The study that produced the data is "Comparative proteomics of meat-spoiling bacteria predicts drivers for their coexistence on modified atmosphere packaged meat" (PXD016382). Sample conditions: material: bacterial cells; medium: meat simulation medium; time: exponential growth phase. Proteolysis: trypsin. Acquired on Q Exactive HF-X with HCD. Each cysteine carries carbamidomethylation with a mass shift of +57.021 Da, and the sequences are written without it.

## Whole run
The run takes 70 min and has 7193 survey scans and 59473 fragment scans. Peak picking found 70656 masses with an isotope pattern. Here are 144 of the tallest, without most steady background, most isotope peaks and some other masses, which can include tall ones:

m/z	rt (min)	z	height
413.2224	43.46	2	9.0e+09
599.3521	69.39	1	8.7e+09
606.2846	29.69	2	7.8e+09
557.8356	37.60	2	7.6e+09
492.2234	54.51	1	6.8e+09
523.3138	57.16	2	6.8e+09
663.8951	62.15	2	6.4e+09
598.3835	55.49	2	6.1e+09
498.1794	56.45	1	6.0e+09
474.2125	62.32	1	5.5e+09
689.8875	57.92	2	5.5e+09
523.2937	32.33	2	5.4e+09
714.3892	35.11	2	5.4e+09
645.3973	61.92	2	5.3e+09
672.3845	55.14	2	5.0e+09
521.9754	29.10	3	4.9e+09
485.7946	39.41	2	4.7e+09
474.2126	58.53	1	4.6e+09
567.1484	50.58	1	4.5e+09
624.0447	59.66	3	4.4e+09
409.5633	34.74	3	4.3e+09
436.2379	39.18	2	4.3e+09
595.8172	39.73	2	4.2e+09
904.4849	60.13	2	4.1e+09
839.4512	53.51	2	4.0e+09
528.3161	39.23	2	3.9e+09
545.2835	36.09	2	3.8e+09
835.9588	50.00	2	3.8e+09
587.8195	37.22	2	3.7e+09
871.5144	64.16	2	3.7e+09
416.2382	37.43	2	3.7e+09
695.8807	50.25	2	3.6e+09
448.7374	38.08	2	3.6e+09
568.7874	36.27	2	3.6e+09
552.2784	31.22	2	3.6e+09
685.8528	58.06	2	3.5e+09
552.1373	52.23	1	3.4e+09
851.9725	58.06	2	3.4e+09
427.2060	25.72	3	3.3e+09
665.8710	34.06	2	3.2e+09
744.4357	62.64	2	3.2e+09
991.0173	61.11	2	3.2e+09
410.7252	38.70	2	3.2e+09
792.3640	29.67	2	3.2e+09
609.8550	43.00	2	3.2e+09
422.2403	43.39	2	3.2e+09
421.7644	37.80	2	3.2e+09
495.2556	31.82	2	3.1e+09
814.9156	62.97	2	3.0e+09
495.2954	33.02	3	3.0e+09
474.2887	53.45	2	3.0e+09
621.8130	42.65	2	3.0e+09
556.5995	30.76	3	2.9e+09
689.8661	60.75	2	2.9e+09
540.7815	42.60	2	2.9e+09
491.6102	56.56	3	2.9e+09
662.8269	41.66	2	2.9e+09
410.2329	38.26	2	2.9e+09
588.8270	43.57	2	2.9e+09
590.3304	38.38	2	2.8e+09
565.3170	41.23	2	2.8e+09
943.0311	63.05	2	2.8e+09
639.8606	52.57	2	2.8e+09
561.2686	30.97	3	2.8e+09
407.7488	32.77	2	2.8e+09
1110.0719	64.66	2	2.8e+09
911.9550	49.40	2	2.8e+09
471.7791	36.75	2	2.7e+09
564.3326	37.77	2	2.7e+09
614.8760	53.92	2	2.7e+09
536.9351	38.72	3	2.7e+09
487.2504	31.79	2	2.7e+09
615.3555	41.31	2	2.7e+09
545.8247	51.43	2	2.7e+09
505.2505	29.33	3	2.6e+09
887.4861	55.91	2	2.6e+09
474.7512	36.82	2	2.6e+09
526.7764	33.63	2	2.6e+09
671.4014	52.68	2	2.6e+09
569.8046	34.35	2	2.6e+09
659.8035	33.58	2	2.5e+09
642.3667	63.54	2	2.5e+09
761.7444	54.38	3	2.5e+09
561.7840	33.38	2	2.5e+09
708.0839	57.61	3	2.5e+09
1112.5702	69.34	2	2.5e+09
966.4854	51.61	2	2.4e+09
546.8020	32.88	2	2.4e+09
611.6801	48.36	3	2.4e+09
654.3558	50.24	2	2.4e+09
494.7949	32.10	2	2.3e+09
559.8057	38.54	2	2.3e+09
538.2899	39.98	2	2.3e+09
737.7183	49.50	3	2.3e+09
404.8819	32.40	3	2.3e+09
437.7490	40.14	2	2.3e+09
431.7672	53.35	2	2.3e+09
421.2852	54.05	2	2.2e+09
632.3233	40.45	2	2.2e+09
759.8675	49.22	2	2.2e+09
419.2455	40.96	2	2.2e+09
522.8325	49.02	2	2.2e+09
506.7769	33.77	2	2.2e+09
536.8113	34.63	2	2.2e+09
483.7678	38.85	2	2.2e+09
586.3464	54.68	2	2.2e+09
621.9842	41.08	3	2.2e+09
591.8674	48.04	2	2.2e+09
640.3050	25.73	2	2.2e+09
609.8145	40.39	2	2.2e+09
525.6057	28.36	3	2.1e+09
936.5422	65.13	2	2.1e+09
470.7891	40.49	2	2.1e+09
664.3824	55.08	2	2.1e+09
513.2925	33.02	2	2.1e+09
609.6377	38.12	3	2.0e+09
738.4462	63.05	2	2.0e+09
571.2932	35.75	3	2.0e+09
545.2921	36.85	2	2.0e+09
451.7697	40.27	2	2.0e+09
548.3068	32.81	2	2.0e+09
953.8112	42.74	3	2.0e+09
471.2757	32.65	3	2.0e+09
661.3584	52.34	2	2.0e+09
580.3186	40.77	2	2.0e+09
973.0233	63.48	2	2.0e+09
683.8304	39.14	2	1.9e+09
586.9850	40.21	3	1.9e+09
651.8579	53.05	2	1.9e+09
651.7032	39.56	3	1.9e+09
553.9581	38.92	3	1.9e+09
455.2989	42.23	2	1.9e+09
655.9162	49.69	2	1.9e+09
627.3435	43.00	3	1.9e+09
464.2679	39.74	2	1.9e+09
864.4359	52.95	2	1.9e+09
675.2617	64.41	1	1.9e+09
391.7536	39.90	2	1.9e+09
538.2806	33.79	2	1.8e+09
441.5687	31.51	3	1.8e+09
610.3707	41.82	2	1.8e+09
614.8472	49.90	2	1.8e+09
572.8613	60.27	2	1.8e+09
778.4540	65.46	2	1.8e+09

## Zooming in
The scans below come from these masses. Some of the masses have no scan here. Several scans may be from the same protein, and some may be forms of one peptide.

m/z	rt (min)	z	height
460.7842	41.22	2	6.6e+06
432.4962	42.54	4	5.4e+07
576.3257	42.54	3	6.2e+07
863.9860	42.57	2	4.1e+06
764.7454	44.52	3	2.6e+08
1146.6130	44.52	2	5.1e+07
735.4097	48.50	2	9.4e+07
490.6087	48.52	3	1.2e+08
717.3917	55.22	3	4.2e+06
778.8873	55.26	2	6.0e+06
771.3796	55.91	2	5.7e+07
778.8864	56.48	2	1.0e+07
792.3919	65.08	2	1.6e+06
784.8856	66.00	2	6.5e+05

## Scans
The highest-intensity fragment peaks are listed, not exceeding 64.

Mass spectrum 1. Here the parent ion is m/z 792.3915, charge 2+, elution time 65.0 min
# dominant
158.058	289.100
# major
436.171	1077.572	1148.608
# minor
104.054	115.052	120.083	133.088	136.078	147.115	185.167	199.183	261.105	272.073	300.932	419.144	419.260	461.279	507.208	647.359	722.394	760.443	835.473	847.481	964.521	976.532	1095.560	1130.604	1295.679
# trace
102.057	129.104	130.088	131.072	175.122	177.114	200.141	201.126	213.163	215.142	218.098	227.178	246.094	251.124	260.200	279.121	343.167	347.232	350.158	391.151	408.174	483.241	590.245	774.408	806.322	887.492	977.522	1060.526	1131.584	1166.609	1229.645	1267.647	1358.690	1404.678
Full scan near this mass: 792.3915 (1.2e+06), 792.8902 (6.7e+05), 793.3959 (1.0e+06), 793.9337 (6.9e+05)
Peak identities:
- 289.100: b2
- 158.058: b1
- 436.171: b3
- 1148.608: y10
- 1077.572: y9
- 647.359: y5
- 261.105: a2
- 847.481: y7
- 120.083: imm F
- 507.208: b4
- 976.532: y8
- 461.279: y4
- 1295.679: y11
- 147.115: y1
- 760.443: y6
- 272.073: b2-NH3
- 104.054: imm M
- 419.144: b3-NH3
- 1130.604: y10-H2O
- 347.232: y3
- 129.104: y1-H2O
- 130.088: y1-NH3
- 251.124: int(MF-CO)
- 1131.584: y10-NH3
- 590.245: b5-H2O
- 201.126: int(SI)
- 102.057: imm E
- 408.174: a3
- 350.158: int(MFA)
- 260.200: y2
- 279.121: int(MF)
- 806.322: b7-H2O
Matches:
- (carb)-NMFATESIWNSIK, 90%

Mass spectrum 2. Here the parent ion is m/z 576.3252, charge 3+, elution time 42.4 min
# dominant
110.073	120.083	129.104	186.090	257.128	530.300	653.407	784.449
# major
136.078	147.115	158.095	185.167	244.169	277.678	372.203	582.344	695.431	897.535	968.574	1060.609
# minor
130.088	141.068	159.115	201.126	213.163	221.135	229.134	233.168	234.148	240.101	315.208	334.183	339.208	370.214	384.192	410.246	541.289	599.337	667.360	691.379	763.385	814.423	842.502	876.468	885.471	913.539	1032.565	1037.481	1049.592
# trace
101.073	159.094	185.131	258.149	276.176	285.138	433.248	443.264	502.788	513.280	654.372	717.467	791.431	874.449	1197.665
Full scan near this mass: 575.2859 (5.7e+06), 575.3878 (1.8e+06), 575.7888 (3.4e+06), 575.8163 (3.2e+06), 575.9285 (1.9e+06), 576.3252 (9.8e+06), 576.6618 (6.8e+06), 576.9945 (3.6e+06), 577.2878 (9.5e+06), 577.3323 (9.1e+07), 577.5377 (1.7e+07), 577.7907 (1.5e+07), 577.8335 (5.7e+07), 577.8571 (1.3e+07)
Peak identities:
- 120.083: imm F
- 129.104: y1-H2O
- 530.300: y5
- 110.073: imm H
- 147.115: y1
- 1060.609: b9
- 582.344: b5
- 372.203: b3
- 695.431: b6
- 130.088: y1-NH3
- 913.539: b8
- 334.183: y6++
- 339.208: b6-H2O++
- 691.379: b12++
- 384.192: int(PSAQ)
- 842.502: b7
- 885.471: y8
- 667.360: y6
- 814.423: y7
- 599.337: b10++
- 513.280: y5-NH3
- 433.248: y4
- 101.073: imm Q
- 1197.665: b10
- 258.149: y2-NH3
Matches:
- TRNPIIFAFHPSAQK, 99%

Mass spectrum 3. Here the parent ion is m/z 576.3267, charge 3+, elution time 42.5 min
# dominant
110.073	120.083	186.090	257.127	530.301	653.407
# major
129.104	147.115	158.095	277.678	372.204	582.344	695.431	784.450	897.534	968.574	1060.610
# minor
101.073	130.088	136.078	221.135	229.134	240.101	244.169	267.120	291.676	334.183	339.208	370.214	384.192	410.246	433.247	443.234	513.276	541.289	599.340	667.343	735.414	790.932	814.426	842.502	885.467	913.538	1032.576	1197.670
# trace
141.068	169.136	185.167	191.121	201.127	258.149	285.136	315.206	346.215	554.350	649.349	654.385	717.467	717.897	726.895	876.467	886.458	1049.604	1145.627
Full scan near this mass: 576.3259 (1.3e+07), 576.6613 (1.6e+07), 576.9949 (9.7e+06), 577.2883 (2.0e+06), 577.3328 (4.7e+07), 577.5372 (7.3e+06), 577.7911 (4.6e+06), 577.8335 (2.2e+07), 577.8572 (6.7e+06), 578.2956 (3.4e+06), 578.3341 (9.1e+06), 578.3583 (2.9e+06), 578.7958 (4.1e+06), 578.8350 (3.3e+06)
Same precursor as scan 2 and at about the same time. Shared peaks include scan 2's b10, b10++, y1, y4, y5, y6++, y7 and y8.
Peak identities:
- 530.301: y5
- 120.083: imm F
- 110.073: imm H
- 129.104: y1-H2O
- 582.344: b5
- 372.204: b3
- 1060.610: b9
- 695.431: b6
- 147.115: y1
- 913.538: b8
- 443.234: y8++
- 130.088: y1-NH3
- 384.192: int(PSAQ)
- 334.183: y6++
- 842.502: b7
- 814.426: y7
- 885.467: y8
- 101.073: imm Q
- 790.932: b14++
- 599.340: b10++
- 291.676: b5++
- 1197.670: b10
- 433.247: y4
- 735.414: y13++
- 513.276: y5-NH3
- 649.349: y6-H2O
- 258.149: y2-NH3
- 717.897: b13-H2O++
- 285.136: int(FH)
- 554.350: a5
- 1145.627: y10
- 726.895: b13++
- 346.215: y3
Matches:
- TRNPIIFAFHPSAQK, 99%

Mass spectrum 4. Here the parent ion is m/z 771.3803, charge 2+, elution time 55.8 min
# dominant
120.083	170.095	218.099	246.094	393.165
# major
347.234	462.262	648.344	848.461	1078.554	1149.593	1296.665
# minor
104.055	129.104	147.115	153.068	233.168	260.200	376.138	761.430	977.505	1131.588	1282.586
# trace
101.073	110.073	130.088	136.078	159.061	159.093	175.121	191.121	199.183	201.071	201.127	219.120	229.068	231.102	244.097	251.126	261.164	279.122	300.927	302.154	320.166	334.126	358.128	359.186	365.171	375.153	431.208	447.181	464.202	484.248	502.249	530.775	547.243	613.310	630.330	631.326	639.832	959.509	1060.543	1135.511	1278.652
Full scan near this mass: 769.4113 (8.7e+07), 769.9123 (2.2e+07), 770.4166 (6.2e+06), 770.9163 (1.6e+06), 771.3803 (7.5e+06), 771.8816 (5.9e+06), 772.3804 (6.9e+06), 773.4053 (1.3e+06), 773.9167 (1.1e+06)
Compared with scan 1, the neutral mass is about 42.02 Da lighter. The peaks in common include scan 1's y1, y2 and y3.
Peak identities:
- 218.099: a2
- 246.094: b2
- 393.165: b3
- 120.083: imm F
- 1149.593: y10
- 1078.554: y9
- 462.262: y4
- 648.344: y5
- 1296.665: y11
- 848.461: y7
- 347.234: y3
- 977.505: y8
- 147.115: y1
- 761.430: y6
- 129.104: y1-H2O
- 376.138: b3-NH3
- 104.055: imm M
- 260.200: y2
- 1131.588: y10-H2O
- 464.202: b4
- 229.068: b2-NH3
- 130.088: y1-NH3
- 1278.652: y11-H2O
- 375.153: b3-H2O
- 251.126: int(MF-CO)
- 1060.543: y9-H2O
- 639.832: y11-H2O++
- 159.093: imm W
- 630.330: y5-H2O
- 320.166: int(FAT)
- 279.122: int(MF)
- 231.102: int(TE)
- 530.775: y9-H2O++
- 447.181: b4-NH3
- 201.127: int(SI)
- 302.154: int(FAT-H2O)
- 365.171: a3
- 547.243: b5-H2O
Matches:
- NMFATESIWN(deam)SIK, 99%

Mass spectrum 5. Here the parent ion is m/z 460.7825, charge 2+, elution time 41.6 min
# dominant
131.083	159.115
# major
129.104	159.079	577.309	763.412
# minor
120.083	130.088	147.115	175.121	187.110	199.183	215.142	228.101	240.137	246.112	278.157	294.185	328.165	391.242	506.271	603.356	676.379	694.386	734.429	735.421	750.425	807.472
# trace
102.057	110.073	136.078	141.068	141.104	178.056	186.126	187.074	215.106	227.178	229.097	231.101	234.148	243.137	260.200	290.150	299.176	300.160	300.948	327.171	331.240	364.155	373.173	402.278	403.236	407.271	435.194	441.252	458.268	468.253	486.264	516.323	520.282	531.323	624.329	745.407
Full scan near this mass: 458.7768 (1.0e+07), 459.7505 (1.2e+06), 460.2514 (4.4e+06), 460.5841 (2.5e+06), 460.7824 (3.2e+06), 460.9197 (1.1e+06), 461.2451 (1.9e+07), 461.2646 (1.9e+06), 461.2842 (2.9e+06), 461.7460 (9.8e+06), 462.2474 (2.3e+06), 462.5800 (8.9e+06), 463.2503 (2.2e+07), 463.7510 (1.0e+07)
Peak identities:
- 129.104: y1-H2O
- 694.386: y6
- 199.183: a2
- 147.115: y1
- 676.379: y6-H2O
- 807.472: y7
- 130.088: y1-NH3
- 136.078: imm Y
- 227.178: b2
- 102.057: imm E
- 402.278: y4
- 260.200: y2
- 531.323: y5
- 331.240: y3
Matches:
- ILYEAAIK, 99%
Probable co-eluting peptide: IEEEKFSIIDR, 3+, precursor 460.25. Ions: y1 175.121, b2 243.137, y2 290.150, y3 403.236, y4 516.323, y5 603.356, y6 750.425

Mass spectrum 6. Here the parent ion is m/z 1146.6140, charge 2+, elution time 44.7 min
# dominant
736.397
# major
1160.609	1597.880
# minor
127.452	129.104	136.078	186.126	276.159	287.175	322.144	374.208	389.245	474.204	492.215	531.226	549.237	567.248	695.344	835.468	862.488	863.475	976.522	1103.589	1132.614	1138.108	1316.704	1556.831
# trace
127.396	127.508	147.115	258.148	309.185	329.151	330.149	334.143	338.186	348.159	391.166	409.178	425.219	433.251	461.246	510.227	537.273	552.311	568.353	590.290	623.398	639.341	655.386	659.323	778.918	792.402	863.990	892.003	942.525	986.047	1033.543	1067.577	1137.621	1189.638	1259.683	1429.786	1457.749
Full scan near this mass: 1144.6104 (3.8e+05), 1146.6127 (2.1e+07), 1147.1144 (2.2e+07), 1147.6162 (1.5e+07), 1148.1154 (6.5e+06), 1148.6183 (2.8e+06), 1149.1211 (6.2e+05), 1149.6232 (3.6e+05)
Peak identities:
- 736.397: y6
- 1597.880: y16
- 1160.609: y11
- 1556.831: b17
- 129.104: y1-H2O
- 1316.704: y13
- 1132.614: b12
- 287.175: int(TGK)
- 1138.108: prec-NH3++
- 136.078: imm Y
- 695.344: b7
- 492.215: b5-H2O
- 1103.589: y10
- 976.522: b10
- 186.126: int(GK)
- 276.159: y2
- 389.245: y3
- 322.144: b3
- 374.208: int(STGK)
- 549.237: b6-H2O
- 835.468: y7
- 567.248: b6
- 348.159: int(PSY)
- 778.918: b17++
- 590.290: int(PSYIE)
- 258.148: y2-H2O
- 552.311: y4
- 986.047: y20++
- 391.166: b4-H2O
- 409.178: b4
- 1189.638: b13
- 461.246: int(PSYI)
- 892.003: y18++
- 510.227: b5
- 147.115: y1
- 1429.786: y14
- 1259.683: y12
- 1067.577: y21++
- 1457.749: b16
- 942.525: y19++
- 1033.543: b11
- 330.149: int(PSY-H2O)
- 792.402: b8
- 639.341: y5
Matches:
- SAYSTGKPALGVGPGNVPSYIEK, 99%

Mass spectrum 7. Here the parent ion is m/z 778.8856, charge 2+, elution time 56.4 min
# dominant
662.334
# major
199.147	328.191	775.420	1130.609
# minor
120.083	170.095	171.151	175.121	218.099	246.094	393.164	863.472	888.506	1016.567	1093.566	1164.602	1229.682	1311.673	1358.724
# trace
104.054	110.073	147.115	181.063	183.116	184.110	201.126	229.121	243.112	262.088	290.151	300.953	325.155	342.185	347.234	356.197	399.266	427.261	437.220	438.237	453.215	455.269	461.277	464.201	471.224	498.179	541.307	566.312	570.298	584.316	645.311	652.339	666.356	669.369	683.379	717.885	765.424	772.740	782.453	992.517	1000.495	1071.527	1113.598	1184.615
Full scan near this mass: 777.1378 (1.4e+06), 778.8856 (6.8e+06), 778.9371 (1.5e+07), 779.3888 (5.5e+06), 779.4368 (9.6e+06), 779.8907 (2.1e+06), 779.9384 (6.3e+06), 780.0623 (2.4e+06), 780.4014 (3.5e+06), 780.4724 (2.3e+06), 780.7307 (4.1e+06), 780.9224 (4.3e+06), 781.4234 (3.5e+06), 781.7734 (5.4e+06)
Against scan 4, the neutral mass is about 15.01 Da heavier. Shared peaks include that scan's b2, b3, b4, y1 and y3. Shifted by that mass: that scan's y7 to 863.472, y8 to 992.517, y9 to 1093.566, y10 to 1164.602, y11 to 1311.673.
Peak identities:
- 218.099: a2
- 246.094: b2
- 393.164: b3
- 120.083: imm F
- 1093.566: y9
- 1164.602: y10
- 1311.673: y11
- 863.472: y7
- 992.517: y8
- 461.277: y4
- 147.115: y1
- 104.054: imm M
- 464.201: b4
- 347.234: y3
Matches:
- NMFATESIW(ox)NSIK, 98%
Probable co-eluting peptide: VVEVNQLLPQFDR, 2+, precursor 778.93. Ions: y1 175.121, b2 199.147, y2 290.151, b3 328.191, b4 427.261, y3 437.220, b5 541.307, y5 662.334, b6 669.369, y6 775.420, b7 782.453, y7 888.506, y8 1016.567, y9 1130.609, y10 1229.682, y11 1358.724

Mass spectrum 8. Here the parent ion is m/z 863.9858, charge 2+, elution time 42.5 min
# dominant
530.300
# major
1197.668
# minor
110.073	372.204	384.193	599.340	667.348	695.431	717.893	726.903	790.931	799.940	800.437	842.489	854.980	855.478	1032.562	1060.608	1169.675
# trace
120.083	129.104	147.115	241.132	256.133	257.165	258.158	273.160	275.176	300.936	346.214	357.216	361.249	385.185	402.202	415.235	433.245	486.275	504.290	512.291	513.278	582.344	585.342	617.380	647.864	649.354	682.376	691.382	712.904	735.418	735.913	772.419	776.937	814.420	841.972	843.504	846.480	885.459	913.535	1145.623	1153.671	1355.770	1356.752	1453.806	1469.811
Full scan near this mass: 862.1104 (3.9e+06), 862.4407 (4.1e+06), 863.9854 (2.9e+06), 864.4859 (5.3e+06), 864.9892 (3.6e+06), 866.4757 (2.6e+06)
The same neutral mass as scan 3, at another charge and at about the same time. The peaks in common include scan 3's b13++, b14++, y1, y3, y4, y5, y8 and y10.
Peak identities:
- 530.300: y5
- 1197.668: b10
- 855.478: prec-NH3++
- 790.931: b14++
- 1060.608: b9
- 854.980: prec-H2O++
- 1169.675: a10
- 384.193: int(PSAQ)
- 372.204: b3
- 110.073: imm H
- 599.340: b10++
- 842.489: b7
- 726.903: b13++
- 695.431: b6
- 717.893: b13-H2O++
- 512.291: y5-H2O
- 258.158: b2
- 433.245: y4
- 346.214: y3
- 691.382: b12++
- 241.132: b2-NH3
- 913.535: b8
- 582.344: b5
- 1355.770: y12
- 885.459: y8
- 275.176: y2
- 513.278: y5-NH3
- 682.376: b12-H2O++
- 129.104: y1-H2O
- 147.115: y1
- 649.354: y6-H2O
- 1145.623: y10
- 256.133: int(PSA)
- 120.083: imm F
- 1469.811: y13
- 257.165: y2-H2O
- 415.235: y4-H2O
- 647.864: b11++
Matches:
- TRNPIIFAFHPSAQK, 99%

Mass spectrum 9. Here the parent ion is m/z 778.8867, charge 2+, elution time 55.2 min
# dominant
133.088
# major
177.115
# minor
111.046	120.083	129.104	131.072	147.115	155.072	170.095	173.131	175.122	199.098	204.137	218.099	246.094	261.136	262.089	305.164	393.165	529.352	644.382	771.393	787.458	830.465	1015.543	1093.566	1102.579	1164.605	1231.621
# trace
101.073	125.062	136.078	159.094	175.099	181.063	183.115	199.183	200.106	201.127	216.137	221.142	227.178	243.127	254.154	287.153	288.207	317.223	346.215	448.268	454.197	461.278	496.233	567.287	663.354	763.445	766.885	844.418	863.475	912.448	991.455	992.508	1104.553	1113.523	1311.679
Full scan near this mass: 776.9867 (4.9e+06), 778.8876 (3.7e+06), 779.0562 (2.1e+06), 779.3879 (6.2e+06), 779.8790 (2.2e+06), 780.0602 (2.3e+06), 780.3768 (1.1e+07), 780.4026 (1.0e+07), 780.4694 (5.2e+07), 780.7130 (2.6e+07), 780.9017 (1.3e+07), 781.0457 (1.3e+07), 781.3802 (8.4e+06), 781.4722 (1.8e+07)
The same precursor as scan 7. The peaks in common include that scan's b2, b3, y1, y4, y7, y9, y10 and y11.
Peak identities:
- 218.099: a2
- 246.094: b2
- 129.104: y1-H2O
- 393.165: b3
- 120.083: imm F
- 1164.605: y10
- 1093.566: y9
- 147.115: y1
- 1311.679: y11
- 863.475: y7
- 159.094: imm W
- 663.354: y5
- 461.278: y4
Matches:
- NMFATESIW(ox)NSIK, 90%

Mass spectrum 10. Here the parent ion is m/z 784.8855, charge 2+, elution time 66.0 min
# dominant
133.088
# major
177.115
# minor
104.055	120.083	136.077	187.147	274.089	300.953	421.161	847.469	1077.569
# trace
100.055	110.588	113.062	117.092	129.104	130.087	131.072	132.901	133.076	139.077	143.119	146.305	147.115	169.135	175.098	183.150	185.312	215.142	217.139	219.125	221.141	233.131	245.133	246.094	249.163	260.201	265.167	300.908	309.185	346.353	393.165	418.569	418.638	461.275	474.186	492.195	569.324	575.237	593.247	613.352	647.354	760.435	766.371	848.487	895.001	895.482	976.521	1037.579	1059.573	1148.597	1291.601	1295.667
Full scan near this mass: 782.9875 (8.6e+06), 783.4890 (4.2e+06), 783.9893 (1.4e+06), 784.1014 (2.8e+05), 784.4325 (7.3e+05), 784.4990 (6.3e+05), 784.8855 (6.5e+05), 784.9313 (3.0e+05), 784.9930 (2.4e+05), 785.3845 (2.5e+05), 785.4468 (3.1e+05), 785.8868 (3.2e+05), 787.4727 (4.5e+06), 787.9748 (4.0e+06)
Compared with scan 1, the neutral mass is about 15.01 Da lighter. The peaks in common include scan 1's y4, y5, y6, y7, y8, y9, y10 and y11. Shifted by that mass: scan 1's b2 to 274.089, b3 to 421.161, b4 to 492.195.
Peak identities:
- 274.089: b2
- 421.161: b3
- 120.083: imm F
- 104.055: imm M
- 1077.569: y9
- 847.469: y7
- 246.094: a2
- 1148.597: y10
- 976.521: y8
- 147.115: y1
- 647.354: y5
- 492.195: b4
- 461.275: y4
- 260.201: y2
- 129.104: y1-H2O
- 393.165: a3
- 1059.573: y9-H2O
- 593.247: b5
- 760.435: y6
- 575.237: b5-H2O
- 130.087: y1-NH3
- 1295.667: y11
- 474.186: b4-H2O
Matches:
- (fo)-NMFATESIWNSIK, 90%

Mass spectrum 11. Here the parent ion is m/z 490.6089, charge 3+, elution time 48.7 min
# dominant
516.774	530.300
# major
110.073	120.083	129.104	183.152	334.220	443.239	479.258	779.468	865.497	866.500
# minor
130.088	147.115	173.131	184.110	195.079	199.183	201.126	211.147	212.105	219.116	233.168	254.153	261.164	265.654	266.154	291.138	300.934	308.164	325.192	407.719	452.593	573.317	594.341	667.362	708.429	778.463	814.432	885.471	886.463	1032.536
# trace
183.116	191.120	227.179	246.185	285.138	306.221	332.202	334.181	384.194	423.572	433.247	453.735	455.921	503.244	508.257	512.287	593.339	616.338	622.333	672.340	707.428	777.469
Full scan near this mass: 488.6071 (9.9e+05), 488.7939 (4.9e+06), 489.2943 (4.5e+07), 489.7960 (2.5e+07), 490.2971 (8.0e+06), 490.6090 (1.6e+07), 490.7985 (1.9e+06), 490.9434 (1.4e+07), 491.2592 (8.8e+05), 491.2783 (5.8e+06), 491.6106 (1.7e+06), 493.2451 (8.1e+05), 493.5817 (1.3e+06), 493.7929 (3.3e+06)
Relative to scan 2, this peptide measures about 257.15 Da lighter. Recurring here: that scan's y1, y4, y5, y6, y6++, y7 and y8. Moved by the same mass: scan 2's b5 to 325.192 (b3 here).
Peak identities:
- 530.300: y5
- 516.774: y9++
- 110.073: imm H
- 120.083: imm F
- 183.152: int(PI-CO)
- 443.239: y8++
- 129.104: y1-H2O
- 573.317: y10++
- 147.115: y1
- 325.192: b3
- 885.471: y8
- 308.164: b3-NH3
- 199.183: int(II-CO)
- 265.654: y5++
- 407.719: y7++
- 233.168: int(IF-CO)
- 211.147: int(PI)
- 667.362: y6
- 1032.536: y9
- 130.088: y1-NH3
- 452.593: y12+++
- 814.432: y7
- 261.164: int(IF)
- 219.116: int(FA)
- 195.079: b2-NH3
- 212.105: b2
- 184.110: a2
- 433.247: y4
- 503.244: int(FAFH)
- 508.257: y9-NH3++
- 334.181: y6++
- 332.202: int(IFA)
- 191.120: int(FA-CO)
- 384.194: int(PSAQ)
- 227.179: int(II)
- 285.138: int(FH)
- 512.287: y5-H2O
Matches:
- NPIIFAFHPSAQK, 99%

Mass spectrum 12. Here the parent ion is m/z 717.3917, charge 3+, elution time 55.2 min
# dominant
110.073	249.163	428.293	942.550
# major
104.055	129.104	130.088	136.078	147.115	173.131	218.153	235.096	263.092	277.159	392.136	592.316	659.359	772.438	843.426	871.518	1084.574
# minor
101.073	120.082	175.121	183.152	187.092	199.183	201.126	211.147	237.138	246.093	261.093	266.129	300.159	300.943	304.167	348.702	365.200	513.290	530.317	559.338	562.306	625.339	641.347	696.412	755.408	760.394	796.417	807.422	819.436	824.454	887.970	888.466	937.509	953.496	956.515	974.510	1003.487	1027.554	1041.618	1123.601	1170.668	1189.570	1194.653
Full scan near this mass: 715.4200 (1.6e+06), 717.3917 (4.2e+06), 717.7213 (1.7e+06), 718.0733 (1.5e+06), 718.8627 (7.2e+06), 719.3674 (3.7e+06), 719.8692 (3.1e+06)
Peak identities:
- 428.293: y4
- 110.073: imm H
- 249.163: a2
- 129.104: y1-H2O
- 277.159: b2
- 147.115: y1
- 136.078: imm Y
- 218.153: y2
- 843.426: b7
- 104.055: imm M
- 592.316: y16+++
- 130.088: y1-NH3
- 1084.574: b10
- 559.338: y5
- 888.466: y16++ M+1
- 956.515: b8
- 237.138: int(VH)
- 953.496: y8
- 201.126: y2-NH3
- 1123.601: y10
- 887.970: y16++
- 641.347: b5
- 625.339: y17+++
- 796.417: b14++
- 513.290: b4
- 266.129: int(HQ)
- 1194.653: y11
- 211.147: int(PL)
- 755.408: y14++
- 183.152: int(PL-CO)
- 937.509: y17++
- 101.073: imm Q
- 824.454: y7
- 1027.554: b9
- 348.702: y6++
- 300.159: int(GLE)
- 365.200: int(VHQ)
- 819.436: y15++
- 562.306: y10++
- 807.422: y7-NH3
Matches:
- YIVHQMALAGLEQHMPLAK, 99%

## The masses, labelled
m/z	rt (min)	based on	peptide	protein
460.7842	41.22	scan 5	ILYEAAIK	Aldehyde-alcohol dehydrogenase (A0A2R8A1J6)
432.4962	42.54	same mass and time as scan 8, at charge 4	TRNPIIFAFHPSAQK	Aldehyde-alcohol dehydrogenase (A0A2R8A1J6)
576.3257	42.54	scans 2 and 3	TRNPIIFAFHPSAQK	Aldehyde-alcohol dehydrogenase (A0A2R8A1J6)
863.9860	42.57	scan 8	TRNPIIFAFHPSAQK	Aldehyde-alcohol dehydrogenase (A0A2R8A1J6)
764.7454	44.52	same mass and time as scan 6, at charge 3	SAYSTGKPALGVGPGNVPSYIEK	Aldehyde-alcohol dehydrogenase (A0A2R8A1J6)
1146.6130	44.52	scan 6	SAYSTGKPALGVGPGNVPSYIEK	Aldehyde-alcohol dehydrogenase (A0A2R8A1J6)
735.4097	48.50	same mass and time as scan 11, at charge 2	NPIIFAFHPSAQK	Aldehyde-alcohol dehydrogenase (A0A2R8A1J6)
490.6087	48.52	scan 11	NPIIFAFHPSAQK	Aldehyde-alcohol dehydrogenase (A0A2R8A1J6)
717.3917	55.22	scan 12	YIVHQMALAGLEQHMPLAK	Aldehyde-alcohol dehydrogenase (A0A2R8A1J6)
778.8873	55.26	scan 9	NMFATESIW(ox)NSIK	Aldehyde-alcohol dehydrogenase (A0A2R8A1J6)
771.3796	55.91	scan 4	NMFATESIWN(deam)SIK	Aldehyde-alcohol dehydrogenase (A0A2R8A1J6)
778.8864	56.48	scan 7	NMFATESIW(ox)NSIK	Aldehyde-alcohol dehydrogenase (A0A2R8A1J6)
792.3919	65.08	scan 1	(carb)-NMFATESIWNSIK	Aldehyde-alcohol dehydrogenase (A0A2R8A1J6)
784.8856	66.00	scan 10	(fo)-NMFATESIWNSIK	Aldehyde-alcohol dehydrogenase (A0A2R8A1J6)

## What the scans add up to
- Scans 1, 2, 3, 4, 5, 6, 7, 8, 9, 10, 11 and 12: 6 peptides of Aldehyde-alcohol dehydrogenase (CKN69_12380, A0A2R8A1J6). These scans cover residues 44-62, 80-92, 141-155, 163-170 and 212-234 of its 867 residues.